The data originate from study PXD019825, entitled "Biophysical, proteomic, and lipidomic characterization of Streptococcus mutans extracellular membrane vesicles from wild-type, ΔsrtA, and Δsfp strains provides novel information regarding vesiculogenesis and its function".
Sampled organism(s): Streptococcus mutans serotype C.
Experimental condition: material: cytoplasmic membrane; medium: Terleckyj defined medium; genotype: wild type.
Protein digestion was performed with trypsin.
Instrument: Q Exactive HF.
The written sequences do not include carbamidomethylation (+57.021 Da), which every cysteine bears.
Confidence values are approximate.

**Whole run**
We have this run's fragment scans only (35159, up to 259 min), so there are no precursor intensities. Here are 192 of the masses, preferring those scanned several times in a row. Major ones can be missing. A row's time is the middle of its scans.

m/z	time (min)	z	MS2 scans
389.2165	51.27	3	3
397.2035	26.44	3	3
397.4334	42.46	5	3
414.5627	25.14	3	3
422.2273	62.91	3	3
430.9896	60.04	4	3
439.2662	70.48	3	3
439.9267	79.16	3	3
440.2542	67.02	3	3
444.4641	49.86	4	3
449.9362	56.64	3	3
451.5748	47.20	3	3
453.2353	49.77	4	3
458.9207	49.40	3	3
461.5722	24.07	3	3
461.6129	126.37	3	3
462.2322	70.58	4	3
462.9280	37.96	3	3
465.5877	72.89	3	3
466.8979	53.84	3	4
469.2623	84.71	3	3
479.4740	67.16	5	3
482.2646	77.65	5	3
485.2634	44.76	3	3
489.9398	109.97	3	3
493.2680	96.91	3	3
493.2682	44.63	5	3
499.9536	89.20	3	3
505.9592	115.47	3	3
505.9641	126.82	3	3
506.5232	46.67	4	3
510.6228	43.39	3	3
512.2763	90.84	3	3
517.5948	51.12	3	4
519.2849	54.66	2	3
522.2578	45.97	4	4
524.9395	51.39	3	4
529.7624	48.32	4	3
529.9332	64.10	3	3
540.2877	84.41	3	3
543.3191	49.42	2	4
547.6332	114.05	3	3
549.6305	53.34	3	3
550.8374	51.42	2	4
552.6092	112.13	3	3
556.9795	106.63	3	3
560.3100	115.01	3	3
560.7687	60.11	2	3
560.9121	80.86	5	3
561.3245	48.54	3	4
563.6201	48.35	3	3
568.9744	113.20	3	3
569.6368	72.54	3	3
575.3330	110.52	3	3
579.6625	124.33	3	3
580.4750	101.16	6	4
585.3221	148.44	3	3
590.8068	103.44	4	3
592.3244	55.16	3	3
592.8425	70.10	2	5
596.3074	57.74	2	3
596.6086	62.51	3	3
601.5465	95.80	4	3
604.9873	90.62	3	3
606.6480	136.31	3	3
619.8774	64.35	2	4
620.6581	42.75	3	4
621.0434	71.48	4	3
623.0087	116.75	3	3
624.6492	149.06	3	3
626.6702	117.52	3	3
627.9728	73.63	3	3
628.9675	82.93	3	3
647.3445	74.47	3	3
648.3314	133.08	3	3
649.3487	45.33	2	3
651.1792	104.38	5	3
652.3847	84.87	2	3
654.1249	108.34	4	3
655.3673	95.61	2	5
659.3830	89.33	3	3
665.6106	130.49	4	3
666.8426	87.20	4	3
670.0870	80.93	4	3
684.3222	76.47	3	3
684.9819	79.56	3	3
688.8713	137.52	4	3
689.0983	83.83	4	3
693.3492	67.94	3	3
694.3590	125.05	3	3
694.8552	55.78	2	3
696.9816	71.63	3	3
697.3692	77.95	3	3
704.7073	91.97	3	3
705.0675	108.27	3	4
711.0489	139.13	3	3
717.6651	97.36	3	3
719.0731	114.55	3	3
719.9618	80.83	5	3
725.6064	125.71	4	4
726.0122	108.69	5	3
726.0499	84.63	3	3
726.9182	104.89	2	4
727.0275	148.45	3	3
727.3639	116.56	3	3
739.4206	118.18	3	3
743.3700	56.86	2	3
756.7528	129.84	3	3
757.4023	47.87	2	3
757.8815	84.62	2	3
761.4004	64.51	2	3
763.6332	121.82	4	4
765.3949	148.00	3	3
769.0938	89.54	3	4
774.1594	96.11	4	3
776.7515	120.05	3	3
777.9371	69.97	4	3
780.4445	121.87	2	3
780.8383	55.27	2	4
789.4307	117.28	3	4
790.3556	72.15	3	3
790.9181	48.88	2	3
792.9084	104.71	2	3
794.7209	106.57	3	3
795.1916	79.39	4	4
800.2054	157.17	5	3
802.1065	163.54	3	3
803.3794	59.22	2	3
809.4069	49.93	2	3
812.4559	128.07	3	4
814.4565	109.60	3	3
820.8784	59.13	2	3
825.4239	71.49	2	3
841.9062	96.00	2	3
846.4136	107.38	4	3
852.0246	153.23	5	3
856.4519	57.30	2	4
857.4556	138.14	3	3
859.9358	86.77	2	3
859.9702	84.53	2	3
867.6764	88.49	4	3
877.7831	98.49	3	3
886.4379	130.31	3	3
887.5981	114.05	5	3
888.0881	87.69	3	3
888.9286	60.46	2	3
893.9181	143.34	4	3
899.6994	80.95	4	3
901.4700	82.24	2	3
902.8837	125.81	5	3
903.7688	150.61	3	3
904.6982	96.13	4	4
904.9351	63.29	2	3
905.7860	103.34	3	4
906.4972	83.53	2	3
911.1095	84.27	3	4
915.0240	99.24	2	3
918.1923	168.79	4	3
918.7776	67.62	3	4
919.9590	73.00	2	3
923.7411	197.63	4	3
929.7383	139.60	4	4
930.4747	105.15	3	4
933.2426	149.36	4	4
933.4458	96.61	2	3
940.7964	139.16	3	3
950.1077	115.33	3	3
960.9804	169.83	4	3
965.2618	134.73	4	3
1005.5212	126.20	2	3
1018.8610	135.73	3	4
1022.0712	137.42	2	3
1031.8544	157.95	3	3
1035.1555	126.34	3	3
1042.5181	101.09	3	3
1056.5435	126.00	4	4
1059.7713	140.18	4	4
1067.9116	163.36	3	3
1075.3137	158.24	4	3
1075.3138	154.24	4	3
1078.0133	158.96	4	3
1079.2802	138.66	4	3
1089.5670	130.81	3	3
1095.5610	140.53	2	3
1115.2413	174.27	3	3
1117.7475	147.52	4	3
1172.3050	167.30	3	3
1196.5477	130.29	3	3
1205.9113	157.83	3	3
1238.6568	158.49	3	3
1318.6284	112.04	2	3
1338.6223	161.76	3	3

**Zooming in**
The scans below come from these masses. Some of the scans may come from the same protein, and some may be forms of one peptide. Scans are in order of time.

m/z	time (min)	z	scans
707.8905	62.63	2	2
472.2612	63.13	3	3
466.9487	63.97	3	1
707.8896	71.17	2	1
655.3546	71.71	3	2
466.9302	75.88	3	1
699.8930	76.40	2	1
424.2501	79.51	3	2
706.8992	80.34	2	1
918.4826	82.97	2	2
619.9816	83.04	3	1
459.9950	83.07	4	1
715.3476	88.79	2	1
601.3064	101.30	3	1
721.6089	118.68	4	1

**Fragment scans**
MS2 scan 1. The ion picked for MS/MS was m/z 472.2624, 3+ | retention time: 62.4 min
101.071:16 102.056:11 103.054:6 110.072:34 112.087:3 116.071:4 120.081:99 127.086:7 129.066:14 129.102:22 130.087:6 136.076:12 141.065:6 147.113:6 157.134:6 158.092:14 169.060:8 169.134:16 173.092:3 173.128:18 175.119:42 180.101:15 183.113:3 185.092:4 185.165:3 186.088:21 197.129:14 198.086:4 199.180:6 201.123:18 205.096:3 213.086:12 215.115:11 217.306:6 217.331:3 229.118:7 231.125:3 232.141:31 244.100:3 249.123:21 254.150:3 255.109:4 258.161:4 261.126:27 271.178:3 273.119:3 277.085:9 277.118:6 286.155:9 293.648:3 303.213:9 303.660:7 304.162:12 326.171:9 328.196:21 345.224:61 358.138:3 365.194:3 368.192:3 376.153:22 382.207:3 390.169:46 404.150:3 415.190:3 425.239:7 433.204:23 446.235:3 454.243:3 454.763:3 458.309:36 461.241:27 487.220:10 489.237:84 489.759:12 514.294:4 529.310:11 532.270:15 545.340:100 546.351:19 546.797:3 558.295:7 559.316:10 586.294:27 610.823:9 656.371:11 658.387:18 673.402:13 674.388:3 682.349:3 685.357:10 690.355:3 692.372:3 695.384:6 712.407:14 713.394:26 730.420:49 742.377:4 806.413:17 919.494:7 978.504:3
Rank 1: IM[Oxidation]EVPVGQSLIGR (99%)
Annotation:
mz,ion
101.071,imm. Q
102.056,imm. E
112.087,imm. R-17
158.092,y1-17
173.128,internal-SL-28
175.119,y1
183.113,internal-SL-18
186.088,internal-GQ
197.129,b2-64
201.123,internal-SL
215.115,y2-17
229.118,internal-EV
232.141,y2
254.150,internal-PVG
255.109,internal-GQS-18
261.126,b2
273.119,internal-GQS
277.085,internal-M[Oxidation]E
326.171,b3-64
328.196,y3-17
345.224,y3
376.153,internal-M[Oxidation]EV
382.207,internal-PVGQ
390.169,b3
425.239,b4-64
458.309,y4
461.241,a4
489.237,b4
545.340,y5
558.295,a5
586.294,b5
656.371,y6-17
673.402,y6
685.357,b6
712.407,y7-18
713.394,y7-17
730.420,y7
742.377,b7

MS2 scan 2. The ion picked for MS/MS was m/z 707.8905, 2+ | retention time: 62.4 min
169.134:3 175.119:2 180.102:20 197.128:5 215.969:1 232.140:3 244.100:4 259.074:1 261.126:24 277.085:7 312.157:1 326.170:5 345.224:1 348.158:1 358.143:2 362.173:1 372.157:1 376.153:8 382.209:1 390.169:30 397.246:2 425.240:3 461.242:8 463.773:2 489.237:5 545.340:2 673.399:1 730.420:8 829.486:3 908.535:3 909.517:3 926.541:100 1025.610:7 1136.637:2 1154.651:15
The same neutral mass as scan 1, at another charge and at about the same time. Recurring here: that scan's b3, b4, y1, y2, y3, y5, y6 and y7.
Rank 1: IM[Oxidation]EVPVGQSLIGR (99%)
Annotation:
mz,ion
175.119,y1
197.128,b2-64
232.140,y2
259.074,internal-M[Oxidation]E-18
261.126,b2
277.085,internal-M[Oxidation]E
326.170,b3-64
345.224,y3
358.143,internal-M[Oxidation]EV-18
362.173,a3
372.157,b3-18
376.153,internal-M[Oxidation]EV
382.209,internal-PVGQ
390.169,b3
425.240,b4-64
461.242,a4
463.773,y9^2
489.237,b4
545.340,y5
673.399,y6
730.420,y7
829.486,y8
908.535,y9-18
909.517,y9-17
926.541,y9
1025.610,y10
1136.637,y11-18
1154.651,y11

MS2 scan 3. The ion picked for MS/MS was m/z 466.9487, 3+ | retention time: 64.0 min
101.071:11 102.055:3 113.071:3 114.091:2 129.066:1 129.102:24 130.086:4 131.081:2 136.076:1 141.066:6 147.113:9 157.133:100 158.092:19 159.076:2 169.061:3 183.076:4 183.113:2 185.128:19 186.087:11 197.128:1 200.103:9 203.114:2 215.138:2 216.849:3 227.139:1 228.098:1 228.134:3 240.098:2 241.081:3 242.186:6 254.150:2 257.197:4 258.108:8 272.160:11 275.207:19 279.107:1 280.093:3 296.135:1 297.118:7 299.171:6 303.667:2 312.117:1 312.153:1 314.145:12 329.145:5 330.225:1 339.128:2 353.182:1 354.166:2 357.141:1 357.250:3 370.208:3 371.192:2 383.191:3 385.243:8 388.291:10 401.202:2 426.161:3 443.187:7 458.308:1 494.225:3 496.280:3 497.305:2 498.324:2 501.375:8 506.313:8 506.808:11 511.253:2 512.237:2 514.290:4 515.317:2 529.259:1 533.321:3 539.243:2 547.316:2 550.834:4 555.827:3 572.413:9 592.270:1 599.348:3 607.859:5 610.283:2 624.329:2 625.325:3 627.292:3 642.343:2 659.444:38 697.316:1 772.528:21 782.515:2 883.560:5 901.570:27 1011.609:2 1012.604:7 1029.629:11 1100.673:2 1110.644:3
Rank 1: AINAQEISALIKK (99%)
Annotation:
mz,ion
101.071,imm. Q
102.055,imm. E
129.102,y1-18
130.086,y1-17
131.081,internal-SA-28
141.066,internal-SA-18
147.113,y1
157.133,a2
158.092,internal-NA-28
159.076,internal-SA
185.128,b2
186.087,internal-NA
200.103,internal-AQ
228.134,internal-IN
240.098,internal-QE-18
242.186,internal-IK
254.150,internal-ISA-18
257.197,y2-18
258.108,internal-QE
272.160,internal-ISA
275.207,y2
299.171,b3
314.145,internal-NAQ
329.145,internal-AQE
330.225,y6^2
353.182,b4-17
370.208,b4
371.192,internal-QEI
385.243,internal-ISAL
388.291,y3
401.202,internal-EISA
443.187,internal-NAQE
501.375,y4
506.313,y9-18^2
506.808,y9-17^2
515.317,y9^2
550.834,y10^2
572.413,y5
599.348,y11-17^2
607.859,y11^2
610.283,b6-17
659.444,y6
772.528,y7
883.560,y8-18
901.570,y8
1011.609,y9-18
1012.604,y9-17
1029.629,y9
1100.673,y10

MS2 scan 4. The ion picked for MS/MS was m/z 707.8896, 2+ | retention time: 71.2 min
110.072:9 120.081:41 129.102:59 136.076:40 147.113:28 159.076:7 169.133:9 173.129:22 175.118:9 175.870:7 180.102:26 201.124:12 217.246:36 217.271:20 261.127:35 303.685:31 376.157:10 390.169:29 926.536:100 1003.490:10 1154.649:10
Same neutral mass as scan 1, at another charge, but 9 min later. Recurring here: scan 1's b2, b3 and y1.
Rank 1: IM[Oxidation]EVPVGQSLIGR (90%)
Annotation:
mz,ion
175.118,y1
261.127,b2
390.169,b3
926.536,y9
1154.649,y11

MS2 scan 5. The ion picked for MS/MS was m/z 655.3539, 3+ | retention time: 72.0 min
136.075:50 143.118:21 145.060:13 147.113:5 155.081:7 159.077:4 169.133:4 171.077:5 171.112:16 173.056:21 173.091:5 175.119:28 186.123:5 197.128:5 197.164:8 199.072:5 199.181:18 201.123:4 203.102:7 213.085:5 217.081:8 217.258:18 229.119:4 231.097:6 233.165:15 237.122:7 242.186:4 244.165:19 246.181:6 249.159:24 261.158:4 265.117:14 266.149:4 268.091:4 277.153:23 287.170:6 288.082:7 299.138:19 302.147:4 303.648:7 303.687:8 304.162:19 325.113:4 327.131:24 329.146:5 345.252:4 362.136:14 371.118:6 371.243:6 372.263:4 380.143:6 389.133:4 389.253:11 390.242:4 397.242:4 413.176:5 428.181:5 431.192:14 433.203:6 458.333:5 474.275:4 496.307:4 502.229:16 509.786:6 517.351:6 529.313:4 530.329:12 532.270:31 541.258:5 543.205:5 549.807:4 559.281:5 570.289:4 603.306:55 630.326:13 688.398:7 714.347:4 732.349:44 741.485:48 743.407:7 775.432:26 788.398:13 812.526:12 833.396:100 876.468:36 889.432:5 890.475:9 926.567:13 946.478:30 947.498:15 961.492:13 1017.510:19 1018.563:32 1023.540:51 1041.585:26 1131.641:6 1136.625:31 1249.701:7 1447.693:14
Rank 1: KFLKPGFEAITEAVEER (99%)
Annotation:
mz,ion
175.119,y1
186.123,b3-18^2
302.147,internal-PGF
304.162,y2
371.243,b3-18
389.253,b3
431.192,internal-PGFE
433.203,y3
474.275,b8^2
502.229,internal-PGFEA
509.786,b9^2
517.351,b4
532.270,y4
603.306,y5
714.347,y6-18
732.349,y6
788.398,y14^2
833.396,y7
946.478,y8
1017.510,y9
1018.563,b9
1131.641,b10
1447.693,y13

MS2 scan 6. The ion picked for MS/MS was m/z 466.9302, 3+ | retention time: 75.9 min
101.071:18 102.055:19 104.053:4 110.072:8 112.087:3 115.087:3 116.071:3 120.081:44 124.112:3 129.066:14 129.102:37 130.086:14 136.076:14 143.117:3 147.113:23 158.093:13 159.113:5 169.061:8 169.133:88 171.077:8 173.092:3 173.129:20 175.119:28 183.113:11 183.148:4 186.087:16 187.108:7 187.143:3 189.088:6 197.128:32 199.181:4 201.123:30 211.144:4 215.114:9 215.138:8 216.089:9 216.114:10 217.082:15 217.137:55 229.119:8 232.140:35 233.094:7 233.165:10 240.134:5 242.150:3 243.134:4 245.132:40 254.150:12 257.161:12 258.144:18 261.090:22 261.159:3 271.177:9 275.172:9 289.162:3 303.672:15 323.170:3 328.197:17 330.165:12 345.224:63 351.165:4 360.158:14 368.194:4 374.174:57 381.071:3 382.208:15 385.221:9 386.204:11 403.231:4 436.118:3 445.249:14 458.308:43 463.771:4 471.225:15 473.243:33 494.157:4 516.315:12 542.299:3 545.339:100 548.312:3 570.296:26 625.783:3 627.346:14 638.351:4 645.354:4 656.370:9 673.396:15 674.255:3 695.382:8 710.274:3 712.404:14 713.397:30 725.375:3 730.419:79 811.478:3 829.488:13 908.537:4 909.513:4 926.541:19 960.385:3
Against scan 4, the neutral mass is about 16.00 Da lighter. The peaks in common include that scan's y1 and y9. Moved by the same mass: scan 4's b2 to 245.132, b3 to 374.174.
Rank 1: IMEVPVGQSLIGR (99%)
Annotation:
mz,ion
101.071,imm. Q
102.055,imm. E
104.053,imm. M
112.087,imm. R-17
158.093,y1-17
169.133,internal-VP-28
173.129,internal-SL-28
175.119,y1
183.113,internal-SL-18
186.087,internal-GQ
197.128,internal-VP
201.123,internal-SL
215.114,y2-17
217.137,a2
229.119,internal-EV
232.140,y2
233.094,internal-ME-28
245.132,b2
254.150,internal-PVG
261.090,internal-ME
328.197,y3-17
345.224,y3
360.158,internal-MEV
374.174,b3
382.208,internal-PVGQ
386.204,internal-GQSL
445.249,a4
458.308,y4
463.771,y9^2
473.243,b4
542.299,a5
545.339,y5
570.296,b5
656.370,y6-17
673.396,y6
712.404,y7-18
713.397,y7-17
730.419,y7
811.478,y8-18
829.488,y8
908.537,y9-18
909.513,y9-17
926.541,y9

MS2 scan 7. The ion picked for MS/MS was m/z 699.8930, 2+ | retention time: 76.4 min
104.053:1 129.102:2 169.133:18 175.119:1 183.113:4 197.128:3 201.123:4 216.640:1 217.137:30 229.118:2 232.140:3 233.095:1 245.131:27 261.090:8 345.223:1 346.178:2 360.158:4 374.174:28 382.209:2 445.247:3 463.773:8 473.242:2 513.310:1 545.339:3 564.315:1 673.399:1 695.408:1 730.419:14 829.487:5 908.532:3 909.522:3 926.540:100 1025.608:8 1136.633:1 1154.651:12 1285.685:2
The same neutral mass as scan 6, in a different charge state. The peaks in common include that scan's y2, y3, y5, y6, y7, y8, y9 and y9^2.
Rank 1: IMEVPVGQSLIGR (99%)
Annotation:
mz,ion
104.053,imm. M
169.133,internal-VP-28
175.119,y1
183.113,internal-SL-18
197.128,internal-VP
201.123,internal-SL
217.137,a2
229.118,internal-EV
232.140,y2
233.095,internal-ME-28
245.131,b2
261.090,internal-ME
345.223,y3
346.178,a3
360.158,internal-MEV
374.174,b3
382.209,internal-PVGQ
445.247,a4
463.773,y9^2
473.242,b4
513.310,y10^2
545.339,y5
673.399,y6
730.419,y7
829.487,y8
908.532,y9-18
909.522,y9-17
926.540,y9
1025.608,y10
1136.633,y11-18
1154.651,y11
1285.685,y12

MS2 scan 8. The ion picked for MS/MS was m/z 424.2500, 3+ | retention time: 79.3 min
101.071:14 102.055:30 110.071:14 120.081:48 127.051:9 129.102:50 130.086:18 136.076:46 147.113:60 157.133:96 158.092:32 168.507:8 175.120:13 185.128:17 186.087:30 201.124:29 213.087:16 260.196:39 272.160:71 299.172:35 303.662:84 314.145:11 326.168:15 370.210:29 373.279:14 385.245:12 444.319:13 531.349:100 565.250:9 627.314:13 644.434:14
Relative to scan 3, the neutral mass is about 128.10 Da lighter. Recurring here: that scan's b2, b3, b4 and y1. Moved by the same mass: scan 3's y3 to 260.196 (y2 here), y4 to 373.279 (y3 here), y5 to 444.319 (y4 here), y6 to 531.349 (y5 here), y7 to 644.434 (y6 here).
Rank 1: AINAQEISALIK (99%)
Annotation:
mz,ion
101.071,imm. Q
102.055,imm. E
129.102,y1-18
130.086,y1-17
147.113,y1
157.133,a2
158.092,internal-NA-28
185.128,b2
186.087,internal-NA
201.124,internal-IS
260.196,y2
272.160,internal-ISA
299.172,b3
314.145,internal-NAQ
370.210,b4
373.279,y3
385.245,internal-ISAL
444.319,y4
531.349,y5
627.314,b6
644.434,y6

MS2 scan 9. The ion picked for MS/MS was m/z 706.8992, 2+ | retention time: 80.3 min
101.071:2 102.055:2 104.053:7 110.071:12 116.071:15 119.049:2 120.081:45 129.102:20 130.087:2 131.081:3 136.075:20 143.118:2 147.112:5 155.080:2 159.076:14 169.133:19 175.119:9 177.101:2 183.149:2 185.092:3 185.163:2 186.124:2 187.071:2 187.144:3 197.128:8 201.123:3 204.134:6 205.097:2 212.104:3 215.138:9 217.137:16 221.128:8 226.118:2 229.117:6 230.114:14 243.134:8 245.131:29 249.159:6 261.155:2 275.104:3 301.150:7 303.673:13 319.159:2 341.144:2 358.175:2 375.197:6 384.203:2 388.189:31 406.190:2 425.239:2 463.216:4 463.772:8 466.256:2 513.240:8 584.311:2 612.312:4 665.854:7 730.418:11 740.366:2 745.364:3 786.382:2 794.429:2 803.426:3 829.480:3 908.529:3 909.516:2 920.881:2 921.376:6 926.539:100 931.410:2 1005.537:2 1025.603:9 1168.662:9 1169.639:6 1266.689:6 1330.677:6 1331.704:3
Compared with scan 7, this peptide measures about 14.01 Da heavier. Recurring here: scan 7's b2, y1, y7, y8, y9, y9^2 and y10. Moved by the same mass: that scan's b3 to 388.189, y11 to 1168.662.
Rank 1: IME[Methyl]VPVGQSLIGR (90%)
Annotation:
mz,ion
101.071,imm. Q
104.053,imm. M
175.119,y1
217.137,a2
245.131,b2
388.189,b3
463.772,y9^2
584.311,b5
730.418,y7
829.480,y8
908.529,y9-18
909.516,y9-17
926.539,y9
1025.603,y10
1168.662,y11

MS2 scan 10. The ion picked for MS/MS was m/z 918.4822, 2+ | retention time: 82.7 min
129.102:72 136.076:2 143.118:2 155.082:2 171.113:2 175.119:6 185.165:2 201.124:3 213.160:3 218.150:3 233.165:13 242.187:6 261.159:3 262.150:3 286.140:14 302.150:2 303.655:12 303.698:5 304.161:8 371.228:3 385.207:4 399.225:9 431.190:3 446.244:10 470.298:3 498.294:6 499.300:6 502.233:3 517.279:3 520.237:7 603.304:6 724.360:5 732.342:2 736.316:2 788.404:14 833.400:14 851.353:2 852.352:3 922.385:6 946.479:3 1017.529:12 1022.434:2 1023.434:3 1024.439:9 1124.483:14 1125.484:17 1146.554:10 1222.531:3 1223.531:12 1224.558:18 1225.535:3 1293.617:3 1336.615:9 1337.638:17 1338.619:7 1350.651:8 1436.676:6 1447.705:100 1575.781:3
Compared with scan 5, the neutral mass is about 128.09 Da lighter. Recurring here: that scan's y2, y5, y6, y7, y8, y9, y13 and y14^2. Moved by the same mass: scan 5's b3 to 261.159 (b2 here).
Rank 1: FLKPGFEAITEAVEER (99%)
Annotation:
mz,ion
175.119,y1
233.165,a2
261.159,b2
302.150,internal-PGF
304.161,y2
431.190,internal-PGFE
603.304,y5
724.360,y13^2
732.342,y6
788.404,y14^2
833.400,y7
946.479,y8
1017.529,y9
1146.554,y10
1293.617,y11
1350.651,y12
1447.705,y13
1575.781,y14
Apparently also in the isolation window: GLDIVIVTTANTDEESR (2+, m/z 916.96): b2 171.113, y2 262.150, b3 286.140, b4 399.225, b5 498.294, y4 520.237, y9 1022.434

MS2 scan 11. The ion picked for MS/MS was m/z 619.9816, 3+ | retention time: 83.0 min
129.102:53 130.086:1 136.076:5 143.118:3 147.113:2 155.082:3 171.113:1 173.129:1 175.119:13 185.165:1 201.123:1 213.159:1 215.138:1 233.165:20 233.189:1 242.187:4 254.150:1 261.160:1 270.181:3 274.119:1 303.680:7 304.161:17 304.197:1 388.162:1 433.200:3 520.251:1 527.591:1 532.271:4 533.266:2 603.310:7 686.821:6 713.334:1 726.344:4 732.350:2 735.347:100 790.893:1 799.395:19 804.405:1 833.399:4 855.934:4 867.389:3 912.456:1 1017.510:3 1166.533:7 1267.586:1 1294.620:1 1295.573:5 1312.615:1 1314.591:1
Compared with scan 10, the neutral mass is about 21.97 Da heavier. Shared peaks include that scan's b2, y1, y2, y5, y6, y7 and y9. Shifted by that mass, divided by the ion's charge: that scan's y13^2 to 735.347, y14^2 to 799.395.
Rank 1: FLKPGFEAITEAVEER and a sodium ion in place of a proton (+21.982 Da), position not fixed by the fragments (90%)
Annotation:
mz,ion
143.118,internal-AV-28
155.082,internal-PG
171.113,internal-AV
175.119,y1
215.138,internal-IT
233.165,a2
242.187,internal-LK
261.160,b2
304.161,y2
433.200,y3
532.271,y4
533.266,y14^3
603.310,y5
686.821,y12^2
726.344,y13-18^2
732.350,y6
735.347,y13^2
799.395,y14^2
833.399,y7
855.934,y15^2
912.456,b8
1017.510,y9

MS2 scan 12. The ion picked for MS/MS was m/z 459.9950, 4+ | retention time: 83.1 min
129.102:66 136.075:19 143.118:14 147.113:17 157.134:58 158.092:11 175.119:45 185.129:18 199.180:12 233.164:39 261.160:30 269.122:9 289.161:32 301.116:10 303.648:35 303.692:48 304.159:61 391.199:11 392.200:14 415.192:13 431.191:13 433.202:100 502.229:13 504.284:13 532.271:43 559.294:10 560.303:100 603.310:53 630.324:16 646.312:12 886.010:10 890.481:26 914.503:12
Rank 1: FLKPGFEAITEAVEER isolated at M+1 (90%)
Annotation:
mz,ion
157.134,internal-AI-28
158.092,y1-17
175.119,y1
185.129,internal-AI
233.164,a2
261.160,b2
304.159,y2
415.192,y3-18
431.191,internal-PGFE
433.202,y3
502.229,internal-PGFEA
532.271,y4
603.310,y5
890.481,b8

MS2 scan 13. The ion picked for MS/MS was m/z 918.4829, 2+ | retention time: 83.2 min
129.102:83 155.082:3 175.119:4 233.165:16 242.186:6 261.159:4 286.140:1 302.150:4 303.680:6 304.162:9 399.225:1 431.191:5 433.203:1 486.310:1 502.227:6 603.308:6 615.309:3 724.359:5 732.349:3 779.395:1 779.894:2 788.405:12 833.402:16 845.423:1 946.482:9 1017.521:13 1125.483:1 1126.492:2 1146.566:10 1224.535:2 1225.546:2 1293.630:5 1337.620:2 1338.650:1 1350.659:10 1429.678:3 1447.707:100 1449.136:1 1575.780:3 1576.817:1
Same precursor as scan 10. The peaks in common include that scan's y8, y9, y10, y11, y12, y13, y13^2 and y14^2.
Rank 1: FLKPGFEAITEAVEER (99%)
Annotation:
mz,ion
155.082,internal-PG
175.119,y1
233.165,a2
242.186,internal-LK
261.159,b2
302.150,internal-PGF
304.162,y2
431.191,internal-PGFE
433.203,y3
486.310,b4
502.227,internal-PGFEA
603.308,y5
724.359,y13^2
732.349,y6
779.395,y14-18^2
779.894,y14-17^2
788.405,y14^2
833.402,y7
946.482,y8
1017.521,y9
1146.566,y10
1293.630,y11
1350.659,y12
1429.678,y13-18
1447.707,y13

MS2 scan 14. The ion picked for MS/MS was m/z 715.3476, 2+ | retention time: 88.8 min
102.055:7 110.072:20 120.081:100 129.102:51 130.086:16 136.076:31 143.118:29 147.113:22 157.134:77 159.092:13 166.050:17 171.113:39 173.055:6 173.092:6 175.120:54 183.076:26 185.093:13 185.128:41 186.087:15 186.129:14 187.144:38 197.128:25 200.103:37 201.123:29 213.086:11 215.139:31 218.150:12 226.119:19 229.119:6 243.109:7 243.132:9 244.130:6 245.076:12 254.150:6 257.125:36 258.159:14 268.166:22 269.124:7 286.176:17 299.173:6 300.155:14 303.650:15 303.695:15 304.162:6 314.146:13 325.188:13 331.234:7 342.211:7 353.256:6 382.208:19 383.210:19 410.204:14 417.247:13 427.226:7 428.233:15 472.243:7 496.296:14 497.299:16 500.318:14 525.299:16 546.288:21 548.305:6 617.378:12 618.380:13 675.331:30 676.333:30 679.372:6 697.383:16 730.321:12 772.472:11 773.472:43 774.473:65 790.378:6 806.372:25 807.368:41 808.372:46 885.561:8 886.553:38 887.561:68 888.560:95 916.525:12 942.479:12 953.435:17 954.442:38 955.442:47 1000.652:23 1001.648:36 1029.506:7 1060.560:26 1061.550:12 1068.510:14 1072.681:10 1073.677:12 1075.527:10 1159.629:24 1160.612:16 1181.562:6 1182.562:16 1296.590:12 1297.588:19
Rank 1: unassigned

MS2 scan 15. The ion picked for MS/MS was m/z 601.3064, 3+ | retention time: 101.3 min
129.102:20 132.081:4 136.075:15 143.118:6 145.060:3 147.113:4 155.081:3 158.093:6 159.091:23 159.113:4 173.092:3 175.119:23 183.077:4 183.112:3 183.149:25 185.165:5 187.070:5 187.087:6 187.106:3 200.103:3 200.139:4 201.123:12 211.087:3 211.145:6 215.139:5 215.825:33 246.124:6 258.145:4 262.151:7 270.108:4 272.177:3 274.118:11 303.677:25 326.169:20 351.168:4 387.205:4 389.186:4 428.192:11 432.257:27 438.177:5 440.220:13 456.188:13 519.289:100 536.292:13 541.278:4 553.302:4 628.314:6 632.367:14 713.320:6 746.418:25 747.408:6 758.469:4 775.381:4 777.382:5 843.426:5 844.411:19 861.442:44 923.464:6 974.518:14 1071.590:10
Rank 1: EASWLGSPIDNLSGLSR (99%)
Annotation:
mz,ion
145.060,internal-GS
158.093,y1-17
159.091,imm. W
173.092,a2
175.119,y1
183.077,b2-18
183.112,internal-LS-18
183.149,internal-PI-28
201.123,internal-LS
211.145,internal-PI
246.124,internal-SW-28
258.145,internal-LGS
262.151,y2
270.108,b3-18
274.118,internal-SW
326.169,internal-PID
387.205,internal-SWL
432.257,y4
456.188,b4-18
519.289,y5
536.292,y10^2
553.302,internal-PIDNL
632.367,y6
713.320,b7-18
746.418,y7
843.426,y8-18
844.411,y8-17
861.442,y8
923.464,b9-18
974.518,y9
1071.590,y10

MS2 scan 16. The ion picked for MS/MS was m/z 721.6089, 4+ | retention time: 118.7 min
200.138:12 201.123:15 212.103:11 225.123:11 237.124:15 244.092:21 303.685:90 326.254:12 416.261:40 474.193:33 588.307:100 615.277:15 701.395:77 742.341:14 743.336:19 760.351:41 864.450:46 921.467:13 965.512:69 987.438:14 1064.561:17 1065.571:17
Rank 1: QIENFQPNFDVTETGVVTYIGDGIAR (90%)
Annotation:
mz,ion
201.123,internal-VT
212.103,internal-PN
225.123,b2-17
244.092,internal-EN
416.261,y4
474.193,internal-PNFD
588.307,y6
615.277,b5-17
701.395,y7
742.341,b6-18
743.336,b6-17
760.351,b6
864.450,y8
965.512,y9
1064.561,y10
1065.571,y10 13C

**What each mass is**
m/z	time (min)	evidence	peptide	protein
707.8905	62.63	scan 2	IM[Oxidation]EVPVGQSLIGR	atpA
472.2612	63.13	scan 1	IM[Oxidation]EVPVGQSLIGR	atpA
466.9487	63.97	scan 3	AINAQEISALIKK	atpA
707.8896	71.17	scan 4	IM[Oxidation]EVPVGQSLIGR	atpA
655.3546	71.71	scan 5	KFLKPGFEAITEAVEER	fbaA
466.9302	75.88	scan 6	IMEVPVGQSLIGR	atpA
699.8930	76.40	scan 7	IMEVPVGQSLIGR	atpA
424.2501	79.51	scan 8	AINAQEISALIK	atpA
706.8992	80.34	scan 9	IME[Methyl]VPVGQSLIGR	atpA
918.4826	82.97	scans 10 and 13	FLKPGFEAITEAVEER	fbaA
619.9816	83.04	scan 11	FLKPGFEAITEAVEER and a sodium ion in place of a proton (+21.982 Da), position not fixed by the fragments	fbaA
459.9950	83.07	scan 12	FLKPGFEAITEAVEER isolated at M+1	fbaA
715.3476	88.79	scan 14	no label	-
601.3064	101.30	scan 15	EASWLGSPIDNLSGLSR	MBL fold metallo-hydrolase (A0AAX1K448)
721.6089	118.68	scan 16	QIENFQPNFDVTETGVVTYIGDGIAR	atpA

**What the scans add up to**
- Scans 1, 2, 3, 4, 6, 7, 8, 9 and 16: 4 peptides of ATP synthase subunit alpha (atpA, P95787). These scans cover residues 2-40 and 94-106 of its 501 residues.
- Scans 5, 10, 11, 12 and 13: 2 peptides of Fructose-bisphosphate aldolase (fbaA, Q8DWG0). These scans cover residues 267-283 of its 293 residues.